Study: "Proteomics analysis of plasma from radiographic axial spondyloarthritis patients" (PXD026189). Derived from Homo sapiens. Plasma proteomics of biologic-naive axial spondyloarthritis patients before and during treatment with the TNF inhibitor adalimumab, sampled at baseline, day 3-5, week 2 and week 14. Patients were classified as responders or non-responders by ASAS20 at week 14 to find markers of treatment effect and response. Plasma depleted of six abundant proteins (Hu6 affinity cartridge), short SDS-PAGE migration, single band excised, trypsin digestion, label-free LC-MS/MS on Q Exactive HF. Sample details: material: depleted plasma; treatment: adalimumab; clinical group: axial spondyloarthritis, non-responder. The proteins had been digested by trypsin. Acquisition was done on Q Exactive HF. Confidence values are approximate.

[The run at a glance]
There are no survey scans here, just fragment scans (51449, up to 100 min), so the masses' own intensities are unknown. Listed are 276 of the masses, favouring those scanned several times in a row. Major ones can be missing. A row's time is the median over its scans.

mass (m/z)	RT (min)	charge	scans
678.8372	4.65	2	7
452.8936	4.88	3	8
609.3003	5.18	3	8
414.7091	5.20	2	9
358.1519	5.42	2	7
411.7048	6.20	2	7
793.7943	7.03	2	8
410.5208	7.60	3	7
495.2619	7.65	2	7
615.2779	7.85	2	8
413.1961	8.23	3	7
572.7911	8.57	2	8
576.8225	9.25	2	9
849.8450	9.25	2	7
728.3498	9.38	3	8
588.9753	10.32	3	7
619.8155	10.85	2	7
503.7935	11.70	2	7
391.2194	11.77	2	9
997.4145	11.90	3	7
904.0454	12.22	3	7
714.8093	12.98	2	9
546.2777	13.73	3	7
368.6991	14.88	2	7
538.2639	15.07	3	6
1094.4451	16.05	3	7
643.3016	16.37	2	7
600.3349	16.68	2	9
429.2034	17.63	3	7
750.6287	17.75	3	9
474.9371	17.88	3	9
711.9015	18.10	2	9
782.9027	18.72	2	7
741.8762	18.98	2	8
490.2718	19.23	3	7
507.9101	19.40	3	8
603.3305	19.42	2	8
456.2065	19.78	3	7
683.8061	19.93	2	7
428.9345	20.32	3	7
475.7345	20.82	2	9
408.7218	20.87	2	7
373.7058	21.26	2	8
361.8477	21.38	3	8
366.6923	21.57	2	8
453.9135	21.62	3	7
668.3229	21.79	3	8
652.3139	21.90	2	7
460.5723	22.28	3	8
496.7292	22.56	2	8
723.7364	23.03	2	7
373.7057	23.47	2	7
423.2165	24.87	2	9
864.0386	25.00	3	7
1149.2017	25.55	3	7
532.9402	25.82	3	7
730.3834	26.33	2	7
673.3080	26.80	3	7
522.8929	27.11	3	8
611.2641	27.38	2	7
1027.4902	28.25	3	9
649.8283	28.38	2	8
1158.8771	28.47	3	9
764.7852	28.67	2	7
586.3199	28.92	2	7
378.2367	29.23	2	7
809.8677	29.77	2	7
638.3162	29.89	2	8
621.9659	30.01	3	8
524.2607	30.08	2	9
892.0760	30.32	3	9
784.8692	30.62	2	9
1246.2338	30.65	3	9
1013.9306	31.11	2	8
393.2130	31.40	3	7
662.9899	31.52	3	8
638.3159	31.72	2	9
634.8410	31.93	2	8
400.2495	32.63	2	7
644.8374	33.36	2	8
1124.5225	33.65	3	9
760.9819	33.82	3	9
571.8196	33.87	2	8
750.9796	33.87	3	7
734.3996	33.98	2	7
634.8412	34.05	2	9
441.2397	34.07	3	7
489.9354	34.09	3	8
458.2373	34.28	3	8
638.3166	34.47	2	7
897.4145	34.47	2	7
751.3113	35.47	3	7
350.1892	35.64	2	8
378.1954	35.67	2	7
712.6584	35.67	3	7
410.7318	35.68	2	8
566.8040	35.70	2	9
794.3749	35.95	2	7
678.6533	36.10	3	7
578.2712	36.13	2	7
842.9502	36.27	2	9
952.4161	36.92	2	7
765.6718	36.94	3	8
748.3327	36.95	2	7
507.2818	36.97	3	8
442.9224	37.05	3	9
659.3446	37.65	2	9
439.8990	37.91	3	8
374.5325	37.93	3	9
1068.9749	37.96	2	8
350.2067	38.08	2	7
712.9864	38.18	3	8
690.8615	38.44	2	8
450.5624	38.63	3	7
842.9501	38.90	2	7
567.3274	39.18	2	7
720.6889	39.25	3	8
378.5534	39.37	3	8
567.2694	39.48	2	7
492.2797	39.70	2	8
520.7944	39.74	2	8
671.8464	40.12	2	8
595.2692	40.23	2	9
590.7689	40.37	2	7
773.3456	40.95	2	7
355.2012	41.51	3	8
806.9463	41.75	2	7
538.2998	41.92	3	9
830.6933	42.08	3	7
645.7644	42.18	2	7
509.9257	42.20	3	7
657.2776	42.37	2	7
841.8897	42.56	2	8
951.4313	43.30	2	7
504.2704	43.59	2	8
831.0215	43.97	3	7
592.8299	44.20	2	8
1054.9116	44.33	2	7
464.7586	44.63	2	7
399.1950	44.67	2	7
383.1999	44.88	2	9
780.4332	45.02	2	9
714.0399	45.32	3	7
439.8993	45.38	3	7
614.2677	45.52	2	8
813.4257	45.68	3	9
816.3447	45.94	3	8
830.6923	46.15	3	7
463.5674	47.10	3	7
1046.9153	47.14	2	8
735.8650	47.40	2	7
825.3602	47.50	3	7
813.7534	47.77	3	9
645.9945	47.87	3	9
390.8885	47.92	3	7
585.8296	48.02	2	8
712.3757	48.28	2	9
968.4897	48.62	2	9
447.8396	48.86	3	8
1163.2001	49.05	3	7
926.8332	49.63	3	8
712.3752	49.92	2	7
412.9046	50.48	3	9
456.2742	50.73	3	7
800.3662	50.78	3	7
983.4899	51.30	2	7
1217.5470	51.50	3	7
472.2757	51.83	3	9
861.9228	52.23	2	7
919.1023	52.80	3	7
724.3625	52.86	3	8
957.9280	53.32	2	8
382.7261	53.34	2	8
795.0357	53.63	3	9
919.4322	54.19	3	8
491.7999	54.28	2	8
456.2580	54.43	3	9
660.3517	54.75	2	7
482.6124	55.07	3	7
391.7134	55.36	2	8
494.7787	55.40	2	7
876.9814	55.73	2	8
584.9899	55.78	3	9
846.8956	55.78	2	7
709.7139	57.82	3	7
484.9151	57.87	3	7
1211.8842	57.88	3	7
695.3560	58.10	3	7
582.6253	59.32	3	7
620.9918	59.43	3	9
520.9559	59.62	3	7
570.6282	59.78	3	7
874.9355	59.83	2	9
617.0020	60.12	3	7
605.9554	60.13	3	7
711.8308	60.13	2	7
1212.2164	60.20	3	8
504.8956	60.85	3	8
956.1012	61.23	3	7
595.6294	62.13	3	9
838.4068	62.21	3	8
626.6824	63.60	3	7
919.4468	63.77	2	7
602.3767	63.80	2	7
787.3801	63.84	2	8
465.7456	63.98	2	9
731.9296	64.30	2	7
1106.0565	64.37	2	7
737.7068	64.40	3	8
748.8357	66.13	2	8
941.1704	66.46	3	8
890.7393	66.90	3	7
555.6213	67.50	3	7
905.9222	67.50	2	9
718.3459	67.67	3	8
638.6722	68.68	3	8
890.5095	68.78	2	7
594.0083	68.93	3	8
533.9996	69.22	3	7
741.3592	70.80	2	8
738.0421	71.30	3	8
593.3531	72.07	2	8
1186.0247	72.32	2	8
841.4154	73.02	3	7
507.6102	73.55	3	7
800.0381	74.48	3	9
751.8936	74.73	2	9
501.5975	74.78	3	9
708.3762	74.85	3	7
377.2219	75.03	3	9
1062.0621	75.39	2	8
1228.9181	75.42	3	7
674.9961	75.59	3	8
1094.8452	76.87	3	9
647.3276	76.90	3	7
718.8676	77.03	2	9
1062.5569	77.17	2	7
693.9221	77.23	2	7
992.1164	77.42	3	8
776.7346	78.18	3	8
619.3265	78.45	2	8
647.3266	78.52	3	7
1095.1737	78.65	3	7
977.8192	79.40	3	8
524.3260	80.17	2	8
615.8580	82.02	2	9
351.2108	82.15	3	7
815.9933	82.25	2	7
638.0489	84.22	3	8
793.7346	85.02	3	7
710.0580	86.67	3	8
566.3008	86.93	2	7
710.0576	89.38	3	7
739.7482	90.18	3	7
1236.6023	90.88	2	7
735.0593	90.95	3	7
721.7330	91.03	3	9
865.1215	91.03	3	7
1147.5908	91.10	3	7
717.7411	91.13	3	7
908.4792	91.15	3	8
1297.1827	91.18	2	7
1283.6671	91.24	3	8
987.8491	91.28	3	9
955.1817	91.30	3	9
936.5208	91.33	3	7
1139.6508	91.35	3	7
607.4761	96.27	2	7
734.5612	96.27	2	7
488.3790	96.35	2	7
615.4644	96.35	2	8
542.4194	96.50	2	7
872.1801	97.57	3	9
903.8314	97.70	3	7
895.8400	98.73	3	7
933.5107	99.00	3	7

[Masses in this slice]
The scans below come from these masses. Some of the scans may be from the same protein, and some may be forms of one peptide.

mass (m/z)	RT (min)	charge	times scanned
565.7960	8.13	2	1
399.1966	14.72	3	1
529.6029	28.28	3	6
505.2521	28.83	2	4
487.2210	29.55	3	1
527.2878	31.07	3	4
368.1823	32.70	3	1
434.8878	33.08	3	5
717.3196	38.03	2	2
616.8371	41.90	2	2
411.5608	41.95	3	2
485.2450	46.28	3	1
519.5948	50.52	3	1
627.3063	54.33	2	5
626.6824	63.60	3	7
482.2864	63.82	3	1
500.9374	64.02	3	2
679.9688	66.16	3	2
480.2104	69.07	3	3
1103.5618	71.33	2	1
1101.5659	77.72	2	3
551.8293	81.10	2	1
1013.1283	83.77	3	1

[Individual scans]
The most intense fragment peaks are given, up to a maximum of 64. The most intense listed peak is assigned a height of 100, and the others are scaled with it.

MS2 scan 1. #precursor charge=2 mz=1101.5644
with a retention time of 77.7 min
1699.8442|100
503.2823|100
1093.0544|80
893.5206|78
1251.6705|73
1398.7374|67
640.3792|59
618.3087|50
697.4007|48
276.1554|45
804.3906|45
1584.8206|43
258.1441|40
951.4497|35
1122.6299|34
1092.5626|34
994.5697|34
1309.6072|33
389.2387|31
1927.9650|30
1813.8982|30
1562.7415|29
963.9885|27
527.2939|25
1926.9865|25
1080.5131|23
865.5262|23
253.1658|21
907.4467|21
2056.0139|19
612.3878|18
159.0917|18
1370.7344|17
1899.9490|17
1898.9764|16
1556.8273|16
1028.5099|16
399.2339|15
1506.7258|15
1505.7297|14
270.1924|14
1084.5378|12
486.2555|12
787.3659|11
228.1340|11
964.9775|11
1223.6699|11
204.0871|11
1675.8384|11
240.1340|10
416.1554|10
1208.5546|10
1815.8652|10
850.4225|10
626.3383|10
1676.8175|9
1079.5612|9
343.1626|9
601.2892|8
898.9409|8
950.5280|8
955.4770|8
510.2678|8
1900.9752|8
Top hit: LREQLGPVTQEFWDNLEK 99%
From: Apolipoprotein A-I (APOA1, P02647)
Labelled peaks: 276.1554 y(2) +EK, 389.2387 y(3) +L, 503.2823 y(4) +N, 618.3087 y(5) +D, 804.3906 y(6) +W, 951.4497 y(7) +F, 1208.5546 y(9) +QE, 1309.6072 y(10) +T, 1505.7297 y(12) +PV, 1562.7415 y(13) +G, 1675.8384 y(14) +L, 270.1924 b(2) +LR, 399.2339 b(3) +E, 527.2939 b(4) +Q, 640.3792 b(5) +L, 697.4007 b(6) +G, 893.5206 b(8) +PV, 994.5697 b(9) +T, 1122.6299 b(10) +Q, 1251.6705 b(11) +E, 626.3383 b(11)++, 1398.7374 b(12) +F, 1584.8206 b(13) +W, 1699.8442 b(14) +D, 850.4225 b(14)++, 1813.8982 b(15) +N, 907.4467 b(15)++, 1926.9865 b(16) +L, 963.9885 b(16)++, 2056.0139 b(17) +E, 1028.5099 b(17)++, 258.1441 y(2)-H2O, 486.2555 y(4)-NH3, 601.2892 y(5)-NH3, 787.3659 y(6)-NH3, 253.1658 b(2)-NH3, 510.2678 b(4)-NH3, 898.9409 b(15)-NH3++, 955.4770 b(16)-NH3++, 865.5262 a(8), 1223.6699 a(11), 1370.7344 a(12), 1556.8273 a(13), 1898.9764 a(16), 1092.5626 prec-H2O++, 1093.0544 prec-NH3++, 228.1340 internal NL, 343.1626 internal DNL, 416.1554 internal WDN, 159.0917 Imm-W, 1506.7258 y(12) isotope

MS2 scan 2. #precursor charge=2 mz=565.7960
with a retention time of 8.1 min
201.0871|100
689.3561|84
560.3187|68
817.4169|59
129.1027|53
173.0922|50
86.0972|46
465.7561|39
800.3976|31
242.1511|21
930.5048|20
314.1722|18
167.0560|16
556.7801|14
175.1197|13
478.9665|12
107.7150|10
Top hit: AELQEGARQ[Deamidated]K 80%
From: Apolipoprotein A-I (APOA1, P02647), if the peptide is right
Labelled peaks: 560.3187 y(5), 689.3561 y(6) +E, 817.4169 y(7) +Q, 930.5048 y(8) +L, 465.7561 y(8)++, 201.0871 b(2) +AE, 314.1722 b(3) +L, 129.1027 y(1)-H2O, 800.3976 y(7)-NH3, 173.0922 a(2), 556.7801 prec-H2O++, 242.1511 internal LQ, 86.0972 Imm-L/I

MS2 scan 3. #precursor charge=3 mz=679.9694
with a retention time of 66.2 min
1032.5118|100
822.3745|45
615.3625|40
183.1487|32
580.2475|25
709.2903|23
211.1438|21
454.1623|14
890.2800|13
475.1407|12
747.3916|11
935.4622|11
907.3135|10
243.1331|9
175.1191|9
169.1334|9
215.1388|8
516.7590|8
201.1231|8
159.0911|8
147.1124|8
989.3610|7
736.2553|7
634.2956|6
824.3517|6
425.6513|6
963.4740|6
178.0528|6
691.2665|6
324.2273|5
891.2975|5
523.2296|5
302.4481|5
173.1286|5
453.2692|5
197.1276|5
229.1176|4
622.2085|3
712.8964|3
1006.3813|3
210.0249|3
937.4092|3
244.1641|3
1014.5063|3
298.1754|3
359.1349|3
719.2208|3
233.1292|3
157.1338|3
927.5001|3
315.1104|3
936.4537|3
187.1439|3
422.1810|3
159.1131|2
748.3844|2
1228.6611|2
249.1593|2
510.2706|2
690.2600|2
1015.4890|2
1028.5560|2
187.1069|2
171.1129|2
Top hit: C[Carbamidomethyl]GPC[Carbamidomethyl]FNNGVPILEGTSC[Carbamidomethyl]R 99%
From: Complement component C8 alpha chain (C8A, P07357)
Labelled peaks: 175.1191 y(1) +R, 422.1810 y(3) +SC[Carbamidomethyl], 523.2296 y(4) +T, 580.2475 y(5) +G, 709.2903 y(6) +E, 822.3745 y(7) +L, 935.4622 y(8) +I, 1032.5118 y(9) +P, 516.7590 y(9)++, 315.1104 b(3) +C[Carbamidomethyl]GP, 475.1407 b(4) +C[Carbamidomethyl], 622.2085 b(5) +F, 736.2553 b(6) +N, 907.3135 b(8) +NG, 1006.3813 b(9) +V, 1014.5063 y(9)-H2O, 1015.4890 y(9)-NH3, 719.2208 b(6)-NH3, 890.2800 b(8)-NH3, 989.3610 b(9)-NH3, 169.1334 internal VP-CO, 183.1487 internal PI-CO, 197.1276 internal VP, 211.1438 internal PI, 215.1388 internal LE-CO, 243.1331 internal LE, 324.2273 internal PIL, 453.2692 internal PILE, 690.2600 internal PC[Carbamidomethyl]FNNG

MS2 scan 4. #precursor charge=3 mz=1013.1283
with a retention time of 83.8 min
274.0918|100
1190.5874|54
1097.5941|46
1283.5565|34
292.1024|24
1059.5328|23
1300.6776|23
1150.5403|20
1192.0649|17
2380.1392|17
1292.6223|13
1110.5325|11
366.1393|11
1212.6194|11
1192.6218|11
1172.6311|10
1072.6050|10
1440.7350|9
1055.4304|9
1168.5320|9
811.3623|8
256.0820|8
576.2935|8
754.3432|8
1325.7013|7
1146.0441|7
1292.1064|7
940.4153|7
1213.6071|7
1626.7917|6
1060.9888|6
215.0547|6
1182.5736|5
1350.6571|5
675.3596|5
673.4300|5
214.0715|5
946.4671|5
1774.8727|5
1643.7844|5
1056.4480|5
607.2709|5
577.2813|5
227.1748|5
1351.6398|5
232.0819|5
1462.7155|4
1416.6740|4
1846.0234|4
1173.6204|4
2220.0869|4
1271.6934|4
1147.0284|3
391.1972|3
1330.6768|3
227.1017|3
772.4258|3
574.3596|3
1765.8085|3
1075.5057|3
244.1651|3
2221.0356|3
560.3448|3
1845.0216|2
Top hit: unidentified

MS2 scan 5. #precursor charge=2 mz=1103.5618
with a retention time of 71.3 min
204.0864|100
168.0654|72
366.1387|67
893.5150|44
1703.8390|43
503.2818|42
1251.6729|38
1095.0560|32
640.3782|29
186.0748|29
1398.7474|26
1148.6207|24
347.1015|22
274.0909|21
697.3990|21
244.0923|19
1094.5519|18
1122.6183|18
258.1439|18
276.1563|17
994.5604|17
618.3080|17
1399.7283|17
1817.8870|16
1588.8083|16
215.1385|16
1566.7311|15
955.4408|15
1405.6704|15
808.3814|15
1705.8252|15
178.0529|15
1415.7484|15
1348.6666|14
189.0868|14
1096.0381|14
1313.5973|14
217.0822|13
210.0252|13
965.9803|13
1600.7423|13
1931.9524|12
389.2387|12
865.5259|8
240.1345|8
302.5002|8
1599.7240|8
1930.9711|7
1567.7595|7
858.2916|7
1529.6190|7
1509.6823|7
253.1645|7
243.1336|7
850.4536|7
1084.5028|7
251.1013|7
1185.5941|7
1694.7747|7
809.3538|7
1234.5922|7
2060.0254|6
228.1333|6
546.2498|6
Against scan 1, this peptide measures about 3.99 Da heavier. The peaks in common include that scan's b(9), b(10), b(11), b(12), y(2), y(3), y(4) and y(5). Shifted by that mass, divided by the ion's charge: scan 1's b(13) to 1588.8083, b(14) to 1703.8390, b(15) to 1817.8870, b(16) to 1930.9711, b(16)++ to 965.9803.
Top hit: LREQLGPVTQEFW[Trp->Kynurenin]DNLEK 90%
From: Apolipoprotein A-I (APOA1, P02647)
Labelled peaks: 276.1563 y(2) +EK, 389.2387 y(3) +L, 503.2818 y(4) +N, 618.3080 y(5) +D, 808.3814 y(6) +W[Trp->Kynurenin], 955.4408 y(7) +F, 1084.5028 y(8) +E, 1313.5973 y(10) +TQ, 1566.7311 y(13) +GPV, 640.3782 b(5), 697.3990 b(6) +G, 893.5150 b(8) +PV, 994.5604 b(9) +T, 1122.6183 b(10) +Q, 1251.6729 b(11) +E, 1398.7474 b(12) +F, 1588.8083 b(13) +W[Trp->Kynurenin], 1703.8390 b(14) +D, 1817.8870 b(15) +N, 1930.9711 b(16) +L, 965.9803 b(16)++, 2060.0254 b(17) +E, 258.1439 y(2)-H2O, 253.1645 b(2)-NH3, 865.5259 a(8), 1094.5519 prec-H2O++, 1095.0560 prec-NH3++, 215.1385 internal LE-CO, 228.1333 internal NL, 243.1336 internal LE

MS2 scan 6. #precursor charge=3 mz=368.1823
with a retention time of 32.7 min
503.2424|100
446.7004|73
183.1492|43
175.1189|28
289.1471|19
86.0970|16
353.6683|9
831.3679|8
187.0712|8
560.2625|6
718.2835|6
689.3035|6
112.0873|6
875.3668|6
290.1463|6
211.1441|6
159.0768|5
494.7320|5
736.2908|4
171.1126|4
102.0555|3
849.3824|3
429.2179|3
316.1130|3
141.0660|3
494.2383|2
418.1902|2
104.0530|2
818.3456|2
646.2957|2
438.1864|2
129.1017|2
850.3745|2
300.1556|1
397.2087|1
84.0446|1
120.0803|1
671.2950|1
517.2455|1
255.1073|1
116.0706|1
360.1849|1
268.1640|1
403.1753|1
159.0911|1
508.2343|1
Top hit: PLGEEMRDR 99%
From: Apolipoprotein A-I (APOA1, P02647)
Labelled peaks: 175.1189 y(1) +R, 290.1463 y(2) +D, 289.1471 y(4)++ +MR, 353.6683 y(5)++ +E, 418.1902 y(6)++ +E, 446.7004 y(7)++ +G, 503.2424 y(8)++ +L, 211.1441 b(2) +PL, 268.1640 b(3) +G, 397.2087 b(4) +E, 429.2179 y(3)-NH3, 560.2625 y(4)-NH3, 689.3035 y(5)-NH3, 818.3456 y(6)-NH3, 875.3668 y(7)-NH3, 438.1864 y(7)-NH3++, 494.2383 y(8)-H2O++, 494.7320 y(8)-NH3++, 183.1492 a(2), 159.0768 internal GE-CO, 171.1126 internal LG, 187.0712 internal GE, 300.1556 internal LGE, 316.1130 internal GEE, 403.1753 internal MRD, 84.0446 Imm-E-H2O, 86.0970 Imm-L/I, 102.0555 Imm-E, 104.0530 Imm-M, 112.0873 Imm-R-NH3

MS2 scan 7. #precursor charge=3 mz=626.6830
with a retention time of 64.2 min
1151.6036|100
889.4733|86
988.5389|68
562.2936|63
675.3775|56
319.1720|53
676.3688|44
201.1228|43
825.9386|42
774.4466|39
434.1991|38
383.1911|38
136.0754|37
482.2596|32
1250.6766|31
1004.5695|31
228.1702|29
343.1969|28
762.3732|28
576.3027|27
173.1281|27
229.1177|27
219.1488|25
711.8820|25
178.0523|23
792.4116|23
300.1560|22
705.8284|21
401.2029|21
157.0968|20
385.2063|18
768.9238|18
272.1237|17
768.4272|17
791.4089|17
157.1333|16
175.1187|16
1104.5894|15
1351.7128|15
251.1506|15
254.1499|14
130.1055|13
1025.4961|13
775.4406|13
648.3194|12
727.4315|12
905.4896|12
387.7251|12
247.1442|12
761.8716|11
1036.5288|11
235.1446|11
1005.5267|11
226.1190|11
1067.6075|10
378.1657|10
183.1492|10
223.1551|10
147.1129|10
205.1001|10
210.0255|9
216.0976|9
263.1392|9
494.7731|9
Top hit: VKDLATVYVDVLKDSGR 99%
From: Apolipoprotein A-I (APOA1, P02647)
Labelled peaks: 175.1187 y(1) +R, 319.1720 y(3) +SG, 434.1991 y(4) +D, 562.2936 y(5) +K, 675.3775 y(6) +L, 774.4466 y(7) +V, 387.7251 y(7)++, 889.4733 y(8) +D, 988.5389 y(9) +V, 494.7731 y(9)++, 1151.6036 y(10) +Y, 576.3027 y(10)++, 1250.6766 y(11) +V, 1351.7128 y(12) +T, 676.3688 y(12)++, 711.8820 y(13)++ +A, 768.4272 y(14)++ +L, 825.9386 y(15)++ +D, 228.1702 b(2) +VK, 343.1969 b(3) +D, 727.4315 b(7), 1104.5894 b(10) +YVD, 173.1281 internal TV-CO, 201.1228 internal TV, 229.1177 internal DL, 235.1446 internal VY-CO, 263.1392 internal VY, 300.1560 internal DLA, 378.1657 internal YVD, 401.2029 internal DLAT, 136.0754 Imm-Y, 768.9238 y(14)++ isotope

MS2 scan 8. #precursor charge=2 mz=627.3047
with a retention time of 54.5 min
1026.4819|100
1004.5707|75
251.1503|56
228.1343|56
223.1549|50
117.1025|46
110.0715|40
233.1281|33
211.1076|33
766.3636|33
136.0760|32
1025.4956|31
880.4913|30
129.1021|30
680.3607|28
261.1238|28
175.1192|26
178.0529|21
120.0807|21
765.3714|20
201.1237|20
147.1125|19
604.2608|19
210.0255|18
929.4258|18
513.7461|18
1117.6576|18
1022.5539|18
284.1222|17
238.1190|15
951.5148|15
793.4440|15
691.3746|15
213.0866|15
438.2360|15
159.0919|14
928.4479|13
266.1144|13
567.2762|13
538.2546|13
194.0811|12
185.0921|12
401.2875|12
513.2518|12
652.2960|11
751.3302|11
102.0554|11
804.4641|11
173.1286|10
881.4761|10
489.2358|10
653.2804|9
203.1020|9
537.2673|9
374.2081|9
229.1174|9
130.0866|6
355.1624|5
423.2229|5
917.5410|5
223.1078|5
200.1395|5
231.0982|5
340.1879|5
Top hit: VQPYLDDFQ[Deamidated]K 98%
From: Apolipoprotein A-I (APOA1, P02647)
Labelled peaks: 147.1125 y(1) +K, 423.2229 y(3) +FQ[Deamidated], 538.2546 y(4) +D, 653.2804 y(5) +D, 766.3636 y(6) +L, 929.4258 y(7) +Y, 1026.4819 y(8) +P, 513.7461 y(8)++, 228.1343 b(2) +VQ, 129.1021 y(1)-H2O, 130.0866 y(1)-NH3, 211.1076 b(2)-NH3, 200.1395 a(2), 374.2081 internal PYL, 489.2358 internal PYLD, 604.2608 internal PYLDD, 751.3302 internal PYLDDF, 120.0807 Imm-F, 136.0760 Imm-Y

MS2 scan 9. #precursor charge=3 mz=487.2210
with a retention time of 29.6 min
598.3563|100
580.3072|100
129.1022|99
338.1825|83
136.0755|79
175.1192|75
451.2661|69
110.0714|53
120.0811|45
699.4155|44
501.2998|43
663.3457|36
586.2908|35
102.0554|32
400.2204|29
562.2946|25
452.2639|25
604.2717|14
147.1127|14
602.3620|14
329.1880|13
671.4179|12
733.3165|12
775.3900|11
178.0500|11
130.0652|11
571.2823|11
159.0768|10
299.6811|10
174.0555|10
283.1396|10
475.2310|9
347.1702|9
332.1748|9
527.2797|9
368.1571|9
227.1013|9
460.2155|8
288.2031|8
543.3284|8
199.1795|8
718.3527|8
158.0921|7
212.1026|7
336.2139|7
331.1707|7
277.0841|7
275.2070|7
Top hit: KW[Dioxidation]QEEM[Oxidation]ELYR 90%
From: Apolipoprotein A-I (APOA1, P02647)
Labelled peaks: 175.1192 y(1) +R, 338.1825 y(2) +Y, 451.2661 y(3) +L, 580.3072 y(4) +E, 347.1702 b(2) +KW[Dioxidation], 475.2310 b(3) +Q, 604.2717 b(4) +E, 733.3165 b(5) +E, 158.0921 y(1)-NH3, 562.2946 y(4)-H2O, 663.3457 y(5)-CH4SO, 102.0554 Imm-E, 136.0755 Imm-Y

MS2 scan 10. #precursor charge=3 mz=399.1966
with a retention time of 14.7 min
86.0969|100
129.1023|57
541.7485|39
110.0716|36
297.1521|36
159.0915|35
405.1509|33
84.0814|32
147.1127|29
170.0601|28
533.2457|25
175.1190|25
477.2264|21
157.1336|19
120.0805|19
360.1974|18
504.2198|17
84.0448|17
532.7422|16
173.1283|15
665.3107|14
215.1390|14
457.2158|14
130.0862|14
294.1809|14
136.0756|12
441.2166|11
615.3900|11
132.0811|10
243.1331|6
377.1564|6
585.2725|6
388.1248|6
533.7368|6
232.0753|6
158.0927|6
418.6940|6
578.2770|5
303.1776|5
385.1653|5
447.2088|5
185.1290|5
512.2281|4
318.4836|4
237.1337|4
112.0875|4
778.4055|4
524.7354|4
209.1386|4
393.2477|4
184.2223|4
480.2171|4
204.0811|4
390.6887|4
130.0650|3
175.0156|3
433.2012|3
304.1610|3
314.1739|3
Top hit: LEALKENGGAR with a calcium ion in place of two protons (+37.947 Da); the site is not settled 90%
From: Apolipoprotein A-I (APOA1, P02647)
Labelled peaks: 175.1190 y(1) +R, 303.1776 y(3) +GA, 360.1974 y(4) +G, 385.1653 y(7)++ +KE[Cation:Ca]N, 477.2264 y(9)++ +AL, 541.7485 y(10)++ +E, 243.1331 b(2) +LE, 314.1739 b(3) +A, 418.6940 b(7)++, 447.2088 b(8)++ +G, 158.0927 y(1)-NH3, 457.2158 y(5)-NH3, 433.2012 y(8)-NH3++, 532.7422 y(10)-H2O++, 215.1390 a(2), 84.0448 Imm-E-H2O, 84.0814 Imm-K-NH3, 86.0969 Imm-L/I, 112.0875 Imm-R-NH3

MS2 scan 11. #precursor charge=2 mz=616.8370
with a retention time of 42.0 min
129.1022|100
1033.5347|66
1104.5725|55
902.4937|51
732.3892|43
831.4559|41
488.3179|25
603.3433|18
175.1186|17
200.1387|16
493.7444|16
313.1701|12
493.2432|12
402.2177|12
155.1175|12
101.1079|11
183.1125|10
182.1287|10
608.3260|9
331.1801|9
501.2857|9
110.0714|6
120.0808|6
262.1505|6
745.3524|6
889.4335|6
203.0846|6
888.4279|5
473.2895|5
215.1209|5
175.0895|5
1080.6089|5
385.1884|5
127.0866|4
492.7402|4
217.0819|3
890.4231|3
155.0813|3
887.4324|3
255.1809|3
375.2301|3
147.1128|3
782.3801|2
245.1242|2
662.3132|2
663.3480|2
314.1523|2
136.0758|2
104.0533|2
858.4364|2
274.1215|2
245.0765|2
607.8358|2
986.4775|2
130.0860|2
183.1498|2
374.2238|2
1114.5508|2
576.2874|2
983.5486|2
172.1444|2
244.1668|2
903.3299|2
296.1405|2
Top hit: KAMAVEDIISR 99%
From: Complement component C8 alpha chain (C8A, P07357)
Labelled peaks: 175.1186 y(1) +R, 262.1505 y(2) +S, 375.2301 y(3) +I, 488.3179 y(4) +I, 603.3433 y(5) +D, 732.3892 y(6) +E, 831.4559 y(7) +V, 902.4937 y(8) +A, 1033.5347 y(9) +M, 1104.5725 y(10) +A, 200.1387 b(2) +KA, 331.1801 b(3) +M, 402.2177 b(4) +A, 501.2857 b(5) +V, 745.3524 b(7) +ED, 858.4364 b(8) +I, 245.1242 y(2)-NH3, 182.1287 b(2)-H2O, 183.1125 b(2)-NH3, 313.1701 b(3)-H2O, 314.1523 b(3)-NH3, 385.1884 b(4)-NH3, 101.1079 a(1), 172.1444 a(2), 374.2238 a(4), 473.2895 a(5), 607.8358 prec-H2O++, 608.3260 prec-NH3++, 175.0895 internal AM-CO, 203.0846 internal AM, 217.0819 internal ED-CO, 245.0765 internal ED, 274.1215 internal AMA, 104.0533 Imm-M

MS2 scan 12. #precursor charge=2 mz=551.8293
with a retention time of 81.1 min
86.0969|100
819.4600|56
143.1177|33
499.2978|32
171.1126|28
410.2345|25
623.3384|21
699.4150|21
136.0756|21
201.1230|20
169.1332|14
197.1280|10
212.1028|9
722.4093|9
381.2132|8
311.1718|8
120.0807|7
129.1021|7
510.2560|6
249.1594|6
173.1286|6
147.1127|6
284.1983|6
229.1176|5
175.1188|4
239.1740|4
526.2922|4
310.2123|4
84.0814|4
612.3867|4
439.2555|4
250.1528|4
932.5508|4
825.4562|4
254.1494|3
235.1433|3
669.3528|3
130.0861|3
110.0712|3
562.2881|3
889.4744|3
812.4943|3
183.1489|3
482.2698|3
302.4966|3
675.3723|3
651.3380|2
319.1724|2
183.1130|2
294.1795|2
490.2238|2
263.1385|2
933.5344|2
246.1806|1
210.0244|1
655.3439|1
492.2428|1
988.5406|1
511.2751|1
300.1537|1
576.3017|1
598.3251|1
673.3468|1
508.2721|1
Top hit: GLLPVLESFK 99%
From: Apolipoprotein A-I (APOA1, P02647)
Labelled peaks: 147.1127 y(1) +K, 294.1795 y(2) +F, 381.2132 y(3) +S, 510.2560 y(4) +E, 623.3384 y(5) +L, 722.4093 y(6) +V, 819.4600 y(7) +P, 410.2345 y(7)++, 932.5508 y(8) +L, 171.1126 b(2) +GL, 284.1983 b(3) +L, 129.1021 y(1)-H2O, 130.0861 y(1)-NH3, 492.2428 y(4)-H2O, 143.1177 a(2), 169.1332 internal PV-CO, 197.1280 internal PV, 310.2123 internal LPV, 439.2555 internal PVLE, 84.0814 Imm-K-NH3, 86.0969 Imm-L/I, 120.0807 Imm-F

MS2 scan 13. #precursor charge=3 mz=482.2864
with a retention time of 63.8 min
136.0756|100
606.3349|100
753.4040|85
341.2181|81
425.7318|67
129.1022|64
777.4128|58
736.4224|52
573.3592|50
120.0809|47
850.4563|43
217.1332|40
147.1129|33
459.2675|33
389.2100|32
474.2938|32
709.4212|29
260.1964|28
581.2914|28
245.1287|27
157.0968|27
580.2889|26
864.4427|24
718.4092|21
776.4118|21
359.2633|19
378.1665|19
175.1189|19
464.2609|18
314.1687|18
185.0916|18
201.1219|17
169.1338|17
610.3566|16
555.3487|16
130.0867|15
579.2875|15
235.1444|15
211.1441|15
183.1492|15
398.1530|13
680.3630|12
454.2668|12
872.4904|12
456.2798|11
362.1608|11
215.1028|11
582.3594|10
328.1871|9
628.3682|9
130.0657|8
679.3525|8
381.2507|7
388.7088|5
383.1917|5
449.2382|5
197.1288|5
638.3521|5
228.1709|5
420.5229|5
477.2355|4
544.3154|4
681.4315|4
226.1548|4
Top hit: VKDLAT[Dehydrated]VYVDVLK 45% or VKD[Dehydrated]LATVYVDVLK 35%
From: Apolipoprotein A-I (APOA1, P02647), if the peptide is right
Labelled peaks for the first candidate: 147.1129 y(1) +K, 260.1964 y(2) +L, 359.2633 y(3) +V, 474.2938 y(4) +D, 573.3592 y(5) +V, 736.4224 y(6) +Y, 228.1709 b(2) +VK, 456.2798 b(4) +DL, 610.3566 b(6) +AT[Dehydrated], 709.4212 b(7) +V, 872.4904 b(8) +Y, 129.1022 y(1)-H2O, 130.0867 y(1)-NH3, 555.3487 y(5)-H2O, 718.4092 y(6)-H2O, 211.1441 b(2)-NH3, 582.3594 a(6), 681.4315 a(7), 314.1687 internal VDV, 328.1871 internal DVL, 378.1665 internal YVD, 383.1917 internal DLAT[Dehydrated], 477.2355 internal VYVD, 136.0756 Imm-Y

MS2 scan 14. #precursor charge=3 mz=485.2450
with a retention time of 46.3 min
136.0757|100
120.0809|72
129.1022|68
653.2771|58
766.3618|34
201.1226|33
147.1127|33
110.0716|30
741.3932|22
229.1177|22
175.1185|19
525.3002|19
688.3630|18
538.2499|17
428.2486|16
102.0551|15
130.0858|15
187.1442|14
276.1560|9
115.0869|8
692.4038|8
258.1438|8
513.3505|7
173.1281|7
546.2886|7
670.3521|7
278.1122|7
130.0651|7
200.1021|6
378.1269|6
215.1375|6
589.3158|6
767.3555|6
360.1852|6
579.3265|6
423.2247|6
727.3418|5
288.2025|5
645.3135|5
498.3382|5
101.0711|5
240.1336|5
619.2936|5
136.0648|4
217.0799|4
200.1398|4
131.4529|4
Against scan 8, this peptide measures about 200.12 Da heavier. The peaks in common include that scan's y(1), y(3), y(4), y(5) and y(6). Moved by the same mass: that scan's b(2) to 428.2486 (b(4) here).
Top hit: AKVQ[Deamidated]PYLDDFQ[Deamidated]K 95%
From: Apolipoprotein A-I (APOA1, P02647)
Labelled peaks: 147.1127 y(1) +K, 276.1560 y(2) +Q[Deamidated], 423.2247 y(3) +F, 538.2499 y(4) +D, 653.2771 y(5) +D, 766.3618 y(6) +L, 200.1398 b(2) +AK, 428.2486 b(4) +VQ[Deamidated], 525.3002 b(5) +P, 688.3630 b(6) +Y, 129.1022 y(1)-H2O, 130.0858 y(1)-NH3, 258.1438 y(2)-H2O, 619.2936 y(10)-NH3++, 670.3521 b(6)-H2O, 645.3135 b(11)-H2O++, 201.1226 internal VQ[Deamidated]-CO, 229.1177 internal VQ[Deamidated], 378.1269 internal DDF, 120.0809 Imm-F, 136.0757 Imm-Y

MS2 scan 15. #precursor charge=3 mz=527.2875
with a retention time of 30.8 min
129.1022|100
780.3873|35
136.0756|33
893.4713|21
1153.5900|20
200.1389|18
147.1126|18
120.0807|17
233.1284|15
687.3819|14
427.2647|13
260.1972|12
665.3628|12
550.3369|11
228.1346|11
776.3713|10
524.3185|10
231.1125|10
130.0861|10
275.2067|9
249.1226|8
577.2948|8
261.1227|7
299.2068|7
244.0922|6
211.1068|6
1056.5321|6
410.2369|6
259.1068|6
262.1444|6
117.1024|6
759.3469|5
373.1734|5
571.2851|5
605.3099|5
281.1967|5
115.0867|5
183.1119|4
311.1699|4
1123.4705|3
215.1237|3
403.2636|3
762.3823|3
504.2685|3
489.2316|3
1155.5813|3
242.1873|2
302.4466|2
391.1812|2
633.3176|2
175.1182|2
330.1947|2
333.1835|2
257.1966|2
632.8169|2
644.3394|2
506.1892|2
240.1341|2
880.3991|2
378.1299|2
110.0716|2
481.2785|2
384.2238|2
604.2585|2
Top hit: AKVQPYLDDFQKK 99%
From: Apolipoprotein A-I (APOA1, P02647)
Labelled peaks: 147.1126 y(1) +K, 275.2067 y(2) +K, 403.2636 y(3) +Q, 550.3369 y(4) +F, 665.3628 y(5) +D, 333.1835 y(5)++, 780.3873 y(6) +D, 893.4713 y(7) +L, 1056.5321 y(8) +Y, 1153.5900 y(9) +P, 577.2948 y(9)++, 200.1389 b(2) +AK, 299.2068 b(3) +V, 427.2647 b(4) +Q, 524.3185 b(5) +P, 687.3819 b(6) +Y, 129.1022 y(1)-H2O, 130.0861 y(1)-NH3, 257.1966 y(2)-H2O, 762.3823 y(6)-H2O, 632.8169 y(10)-NH3++, 183.1119 b(2)-NH3, 281.1967 b(3)-H2O, 410.2369 b(4)-NH3, 228.1346 internal VQ, 233.1284 internal PY-CO, 261.1227 internal PY, 378.1299 internal DDF, 489.2316 internal PYLD, 506.1892 internal DDFQ, 604.2585 internal PYLDD, 120.0807 Imm-F, 136.0756 Imm-Y, 633.3176 y(10)-NH3++ isotope

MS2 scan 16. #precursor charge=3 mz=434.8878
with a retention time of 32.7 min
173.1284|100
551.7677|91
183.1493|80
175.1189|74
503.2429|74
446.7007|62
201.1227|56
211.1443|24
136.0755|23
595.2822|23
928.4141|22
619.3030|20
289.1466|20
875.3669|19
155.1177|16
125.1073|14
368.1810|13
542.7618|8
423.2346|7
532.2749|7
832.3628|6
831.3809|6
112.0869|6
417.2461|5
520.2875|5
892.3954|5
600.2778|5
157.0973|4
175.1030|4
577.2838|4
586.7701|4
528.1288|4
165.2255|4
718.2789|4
Relative to scan 6, this peptide measures about 200.12 Da heavier. Shared peaks include scan 6's y(1), y(4)++, y(7)++ and y(8)++.
Top hit: LSPLGEEMRDR 99%
From: Apolipoprotein A-I (APOA1, P02647)
Labelled peaks: 175.1189 y(1) +R, 577.2838 y(4) +MRD, 289.1466 y(4)++, 892.3954 y(7) +GEE, 446.7007 y(7)++, 503.2429 y(8)++ +L, 551.7677 y(9)++ +P, 368.1810 y(9)+++, 595.2822 y(10)++ +S, 201.1227 b(2) +LS, 875.3669 y(7)-NH3, 542.7618 y(9)-H2O++, 586.7701 y(10)-NH3++, 173.1284 a(2), 183.1493 internal PL-CO, 211.1443 internal PL, 112.0869 Imm-R-NH3
Looks chimeric with: THLAPYSDELR [z=3] - 417.2461 y(3), 423.2346 b(4), 520.2875 b(5), 532.2749 y(4), 619.3030 y(5)

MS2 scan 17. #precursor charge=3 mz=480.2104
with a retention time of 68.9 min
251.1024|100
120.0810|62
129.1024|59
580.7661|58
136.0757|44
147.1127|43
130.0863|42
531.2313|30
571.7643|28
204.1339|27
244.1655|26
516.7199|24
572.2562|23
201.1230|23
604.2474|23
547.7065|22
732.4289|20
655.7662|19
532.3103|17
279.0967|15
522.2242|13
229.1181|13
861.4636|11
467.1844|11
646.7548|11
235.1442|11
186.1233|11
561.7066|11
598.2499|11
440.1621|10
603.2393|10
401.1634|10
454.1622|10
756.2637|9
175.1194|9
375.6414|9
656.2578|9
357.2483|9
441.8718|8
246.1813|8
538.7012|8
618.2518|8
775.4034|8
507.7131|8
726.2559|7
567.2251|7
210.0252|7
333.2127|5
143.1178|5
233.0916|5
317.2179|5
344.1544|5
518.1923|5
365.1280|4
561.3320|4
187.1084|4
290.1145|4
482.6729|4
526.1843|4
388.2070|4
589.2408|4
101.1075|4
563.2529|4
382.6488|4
Top hit: DYVSQFEGSALGK, carrying a calcium ion in place of two protons (+37.947 Da) at an undetermined site 90%
From: Apolipoprotein A-I (APOA1, P02647)
Labelled peaks: 147.1127 y(1) +K, 204.1339 y(2) +G, 317.2179 y(3) +L, 532.3103 y(6) +GSA, 531.2313 y(10)++, 580.7661 y(11)++ +V, 279.0967 b(2) +DY, 129.1024 y(1)-H2O, 130.0863 y(1)-NH3, 186.1233 y(2)-H2O, 187.1084 y(2)-NH3, 522.2242 y(10)-H2O++, 571.7643 y(11)-H2O++, 572.2562 y(11)-NH3++, 251.1024 a(2), 101.1075 Imm-K, 120.0810 Imm-F, 136.0757 Imm-Y

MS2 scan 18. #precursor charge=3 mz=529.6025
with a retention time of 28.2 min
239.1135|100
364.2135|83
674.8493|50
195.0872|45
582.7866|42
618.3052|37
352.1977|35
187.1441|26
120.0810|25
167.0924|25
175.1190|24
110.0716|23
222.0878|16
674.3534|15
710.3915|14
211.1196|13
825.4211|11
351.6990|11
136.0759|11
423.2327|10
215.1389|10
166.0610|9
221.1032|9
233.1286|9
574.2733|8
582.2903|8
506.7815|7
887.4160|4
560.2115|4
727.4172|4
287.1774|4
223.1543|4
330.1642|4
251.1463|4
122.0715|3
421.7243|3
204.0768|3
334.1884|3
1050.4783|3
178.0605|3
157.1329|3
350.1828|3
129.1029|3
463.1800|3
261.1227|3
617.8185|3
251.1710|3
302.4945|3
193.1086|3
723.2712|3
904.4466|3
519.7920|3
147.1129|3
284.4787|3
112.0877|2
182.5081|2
Top hit: THLAPYSDELRQ[Deamidated]R 98%
From: Apolipoprotein A-I (APOA1, P02647)
Labelled peaks: 175.1190 y(1) +R, 287.1774 y(4)++ +LRQ[Deamidated], 351.6990 y(5)++ +E, 904.4466 y(7) +SD, 582.7866 y(9)++ +PY, 618.3052 y(10)++ +A, 674.8493 y(11)++ +L, 239.1135 b(2) +TH, 352.1977 b(3) +L, 423.2327 b(4) +A, 887.4160 y(7)-NH3, 1050.4783 y(8)-NH3, 574.2733 y(9)-NH3++, 221.1032 b(2)-H2O, 334.1884 b(3)-H2O, 211.1196 a(2), 233.1286 internal PY-CO, 261.1227 internal PY, 463.1800 internal PYSD, 110.0716 Imm-H, 112.0877 Imm-R-NH3, 136.0759 Imm-Y

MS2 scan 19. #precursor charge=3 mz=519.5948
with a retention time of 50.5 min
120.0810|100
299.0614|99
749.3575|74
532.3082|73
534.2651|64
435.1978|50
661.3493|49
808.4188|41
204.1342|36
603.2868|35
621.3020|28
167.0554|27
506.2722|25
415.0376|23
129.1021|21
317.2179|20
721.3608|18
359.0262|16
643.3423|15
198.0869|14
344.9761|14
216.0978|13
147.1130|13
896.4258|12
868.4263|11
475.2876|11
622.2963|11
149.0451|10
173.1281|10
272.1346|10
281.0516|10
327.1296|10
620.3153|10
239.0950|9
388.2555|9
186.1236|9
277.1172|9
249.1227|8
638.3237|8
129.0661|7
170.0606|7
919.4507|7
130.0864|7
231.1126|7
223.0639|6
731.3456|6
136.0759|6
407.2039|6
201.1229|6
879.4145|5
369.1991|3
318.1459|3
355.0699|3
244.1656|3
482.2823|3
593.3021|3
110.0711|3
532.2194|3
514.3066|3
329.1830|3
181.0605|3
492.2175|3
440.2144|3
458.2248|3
Against scan 17, this peptide measures about 118.15 Da heavier. Recurring here: that scan's y(1), y(2), y(3) and y(6).
Top hit: RDYVSQFEGSALGK 99%
From: Apolipoprotein A-I (APOA1, P02647)
Labelled peaks: 147.1130 y(1) +K, 204.1342 y(2) +G, 317.2179 y(3) +L, 388.2555 y(4) +A, 475.2876 y(5) +S, 532.3082 y(6) +G, 661.3493 y(7) +E, 808.4188 y(8) +F, 272.1346 b(2) +RD, 435.1978 b(3) +Y, 534.2651 b(4) +V, 621.3020 b(5) +S, 749.3575 b(6) +Q, 896.4258 b(7) +F, 129.1021 y(1)-H2O, 130.0864 y(1)-NH3, 186.1236 y(2)-H2O, 643.3423 y(7)-H2O, 919.4507 y(9)-NH3, 603.2868 b(5)-H2O, 731.3456 b(6)-H2O, 407.2039 a(3), 506.2722 a(4), 593.3021 a(5), 721.3608 a(6), 868.4263 a(7), 198.0869 internal SQ-H2O, 216.0978 internal SQ, 249.1227 internal FE-CO, 277.1172 internal FE, 329.1830 internal GSAL, 120.0810 Imm-F, 136.0759 Imm-Y

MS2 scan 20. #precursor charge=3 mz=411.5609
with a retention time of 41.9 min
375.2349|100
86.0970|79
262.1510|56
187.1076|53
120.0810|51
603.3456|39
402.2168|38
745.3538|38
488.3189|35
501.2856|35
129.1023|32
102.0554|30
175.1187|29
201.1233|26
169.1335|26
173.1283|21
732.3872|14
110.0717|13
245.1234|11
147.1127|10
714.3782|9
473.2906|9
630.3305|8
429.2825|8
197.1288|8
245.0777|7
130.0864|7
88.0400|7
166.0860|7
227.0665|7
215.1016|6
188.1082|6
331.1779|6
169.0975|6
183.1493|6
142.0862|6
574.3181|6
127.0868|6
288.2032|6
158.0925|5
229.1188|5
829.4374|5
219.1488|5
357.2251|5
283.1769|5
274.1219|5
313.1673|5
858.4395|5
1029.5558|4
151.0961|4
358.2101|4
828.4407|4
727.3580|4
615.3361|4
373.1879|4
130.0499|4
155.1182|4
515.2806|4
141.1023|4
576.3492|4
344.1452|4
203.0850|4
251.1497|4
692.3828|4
Same neutral mass as scan 11, at another charge and at about the same time. Recurring here: scan 11's b(7), b(8), y(1), y(2), y(3), y(4), y(5) and y(6).
Top hit: KAMAVEDIISR 99%
From: Complement component C8 alpha chain (C8A, P07357)
Labelled peaks: 175.1187 y(1) +R, 262.1510 y(2) +S, 375.2349 y(3) +I, 488.3189 y(4) +I, 603.3456 y(5) +D, 732.3872 y(6) +E, 331.1779 b(3) +KAM, 402.2168 b(4) +A, 501.2856 b(5) +V, 251.1497 b(5)++, 630.3305 b(6) +E, 745.3538 b(7) +D, 858.4395 b(8) +I, 158.0925 y(1)-NH3, 245.1234 y(2)-NH3, 357.2251 y(3)-H2O, 358.2101 y(3)-NH3, 714.3782 y(6)-H2O, 313.1673 b(3)-H2O, 473.2906 a(5), 173.1283 internal IS-CO, 201.1233 internal IS, 203.0850 internal AM, 227.0665 internal ED-H2O, 229.1188 internal VE, 245.0777 internal ED, 274.1219 internal AMA, 344.1452 internal VED, 373.1879 internal AMAV, 86.0970 Imm-L/I, 88.0400 Imm-D, 102.0554 Imm-E

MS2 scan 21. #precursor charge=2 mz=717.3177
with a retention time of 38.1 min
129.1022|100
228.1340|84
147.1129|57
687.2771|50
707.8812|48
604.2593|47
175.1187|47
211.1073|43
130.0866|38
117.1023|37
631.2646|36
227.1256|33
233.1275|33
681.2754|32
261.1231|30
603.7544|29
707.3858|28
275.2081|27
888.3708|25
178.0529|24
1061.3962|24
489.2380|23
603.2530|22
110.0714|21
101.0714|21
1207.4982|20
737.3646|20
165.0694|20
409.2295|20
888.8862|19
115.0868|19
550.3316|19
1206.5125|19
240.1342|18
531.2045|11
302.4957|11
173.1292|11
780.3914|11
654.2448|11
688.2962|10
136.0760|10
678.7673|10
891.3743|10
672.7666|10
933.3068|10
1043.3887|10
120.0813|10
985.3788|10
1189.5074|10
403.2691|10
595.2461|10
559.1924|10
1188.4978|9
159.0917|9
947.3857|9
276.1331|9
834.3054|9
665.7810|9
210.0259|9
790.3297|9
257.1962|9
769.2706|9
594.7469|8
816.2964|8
Top hit: no peptide assigned

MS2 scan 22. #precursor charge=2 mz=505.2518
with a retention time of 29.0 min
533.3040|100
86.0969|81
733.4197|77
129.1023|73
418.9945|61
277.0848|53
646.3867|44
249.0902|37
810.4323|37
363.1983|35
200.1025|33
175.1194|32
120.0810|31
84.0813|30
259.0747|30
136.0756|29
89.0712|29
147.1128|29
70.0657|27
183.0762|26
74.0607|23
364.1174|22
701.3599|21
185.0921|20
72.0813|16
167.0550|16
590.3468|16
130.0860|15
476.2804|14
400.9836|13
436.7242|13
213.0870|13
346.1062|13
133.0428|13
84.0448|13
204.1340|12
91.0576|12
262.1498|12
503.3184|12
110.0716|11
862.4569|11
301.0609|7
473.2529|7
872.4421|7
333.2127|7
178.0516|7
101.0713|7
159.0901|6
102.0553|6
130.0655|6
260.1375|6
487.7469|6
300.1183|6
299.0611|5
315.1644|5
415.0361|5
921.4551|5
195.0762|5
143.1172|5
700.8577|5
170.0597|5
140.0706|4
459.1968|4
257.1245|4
Top hit: M[Oxidation]ESLGITSR 99%
From: Complement component C8 alpha chain (C8A, P07357)
Labelled peaks: 175.1194 y(1) +R, 262.1498 y(2) +S, 363.1983 y(3) +T, 476.2804 y(4) +I, 533.3040 y(5) +G, 646.3867 y(6) +L, 733.4197 y(7) +S, 862.4569 y(8) +E, 277.0848 b(2) +M[Oxidation]E, 364.1174 b(3) +S, 213.0870 b(2)-CH4SO, 259.0747 b(2)-H2O, 300.1183 b(3)-CH4SO, 346.1062 b(3)-H2O, 249.0902 a(2), 473.2529 prec-CH4SO++, 74.0607 Imm-T, 84.0448 Imm-E-H2O, 86.0969 Imm-L/I, 102.0553 Imm-E
Looks chimeric with: AQGYSGLSVK [z=2] - 147.1128 y(1), 200.1025 b(2), 257.1245 b(3), 333.2127 y(3), 503.3184 y(5), 590.3468 y(6), 810.4323 y(8)

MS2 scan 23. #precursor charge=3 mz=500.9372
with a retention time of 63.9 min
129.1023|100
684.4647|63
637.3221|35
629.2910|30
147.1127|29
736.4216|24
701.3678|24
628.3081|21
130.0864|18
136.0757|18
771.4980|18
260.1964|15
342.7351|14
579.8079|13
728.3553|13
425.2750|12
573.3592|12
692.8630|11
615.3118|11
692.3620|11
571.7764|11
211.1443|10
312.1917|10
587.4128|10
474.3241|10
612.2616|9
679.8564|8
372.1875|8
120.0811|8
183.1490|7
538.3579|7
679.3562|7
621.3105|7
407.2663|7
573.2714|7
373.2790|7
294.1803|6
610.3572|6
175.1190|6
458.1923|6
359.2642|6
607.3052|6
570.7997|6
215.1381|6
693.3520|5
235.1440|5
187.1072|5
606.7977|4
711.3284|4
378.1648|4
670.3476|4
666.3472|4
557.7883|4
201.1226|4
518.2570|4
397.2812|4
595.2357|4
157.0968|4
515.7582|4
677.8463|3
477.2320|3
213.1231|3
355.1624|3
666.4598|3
Top hit: unassigned

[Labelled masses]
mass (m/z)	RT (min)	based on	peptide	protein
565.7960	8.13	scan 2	AELQEGARQ[Deamidated]K (uncertain)	APOA1, if the peptide is right
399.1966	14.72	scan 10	LEALKENGGAR + a calcium ion in place of two protons (+37.947 Da) (site open)	APOA1
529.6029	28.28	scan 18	THLAPYSDELRQ[Deamidated]R	APOA1
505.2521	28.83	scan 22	M[Oxidation]ESLGITSR	C8A
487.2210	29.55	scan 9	KW[Dioxidation]QEEM[Oxidation]ELYR	APOA1
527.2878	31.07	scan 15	AKVQPYLDDFQKK	APOA1
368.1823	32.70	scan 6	PLGEEMRDR	APOA1
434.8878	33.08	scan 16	LSPLGEEMRDR	APOA1
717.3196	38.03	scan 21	not assigned	-
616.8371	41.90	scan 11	KAMAVEDIISR	C8A
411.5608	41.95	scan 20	KAMAVEDIISR	C8A
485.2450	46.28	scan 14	AKVQ[Deamidated]PYLDDFQ[Deamidated]K	APOA1
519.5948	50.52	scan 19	RDYVSQFEGSALGK	APOA1
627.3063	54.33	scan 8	VQPYLDDFQ[Deamidated]K	APOA1
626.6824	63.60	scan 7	VKDLATVYVDVLKDSGR	APOA1
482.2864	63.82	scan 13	VKDLAT[Dehydrated]VYVDVLK (only a guess)	APOA1, if the peptide is right
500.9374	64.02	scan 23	not assigned	-
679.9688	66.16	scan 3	C[Carbamidomethyl]GPC[Carbamidomethyl]FNNGVPILEGTSC[Carbamidomethyl]R	C8A
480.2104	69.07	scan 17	DYVSQFEGSALGK, carrying a calcium ion in place of two protons (+37.947 Da) at an undetermined site	APOA1
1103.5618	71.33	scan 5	LREQLGPVTQEFW[Trp->Kynurenin]DNLEK	APOA1
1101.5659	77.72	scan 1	LREQLGPVTQEFWDNLEK	APOA1
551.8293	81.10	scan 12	GLLPVLESFK	APOA1
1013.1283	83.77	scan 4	not assigned	-

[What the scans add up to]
- Scans 1, 5, 6, 7, 8, 9, 10, 12, 14, 15, 16, 17, 18 and 19: 13 peptides of Apolipoprotein A-I (APOA1, P02647). These scans cover residues 35-64, 84-101, 119-140, 165-175, 185-197, 202-212 and 241-250 of its 267 residues. Scans 2 and 13 may belong here too.
- Scans 3, 11, 20 and 22: 3 peptides of Complement component C8 alpha chain (C8A, P07357). These scans cover residues 362-370, 412-422 and 499-516 of its 584 residues.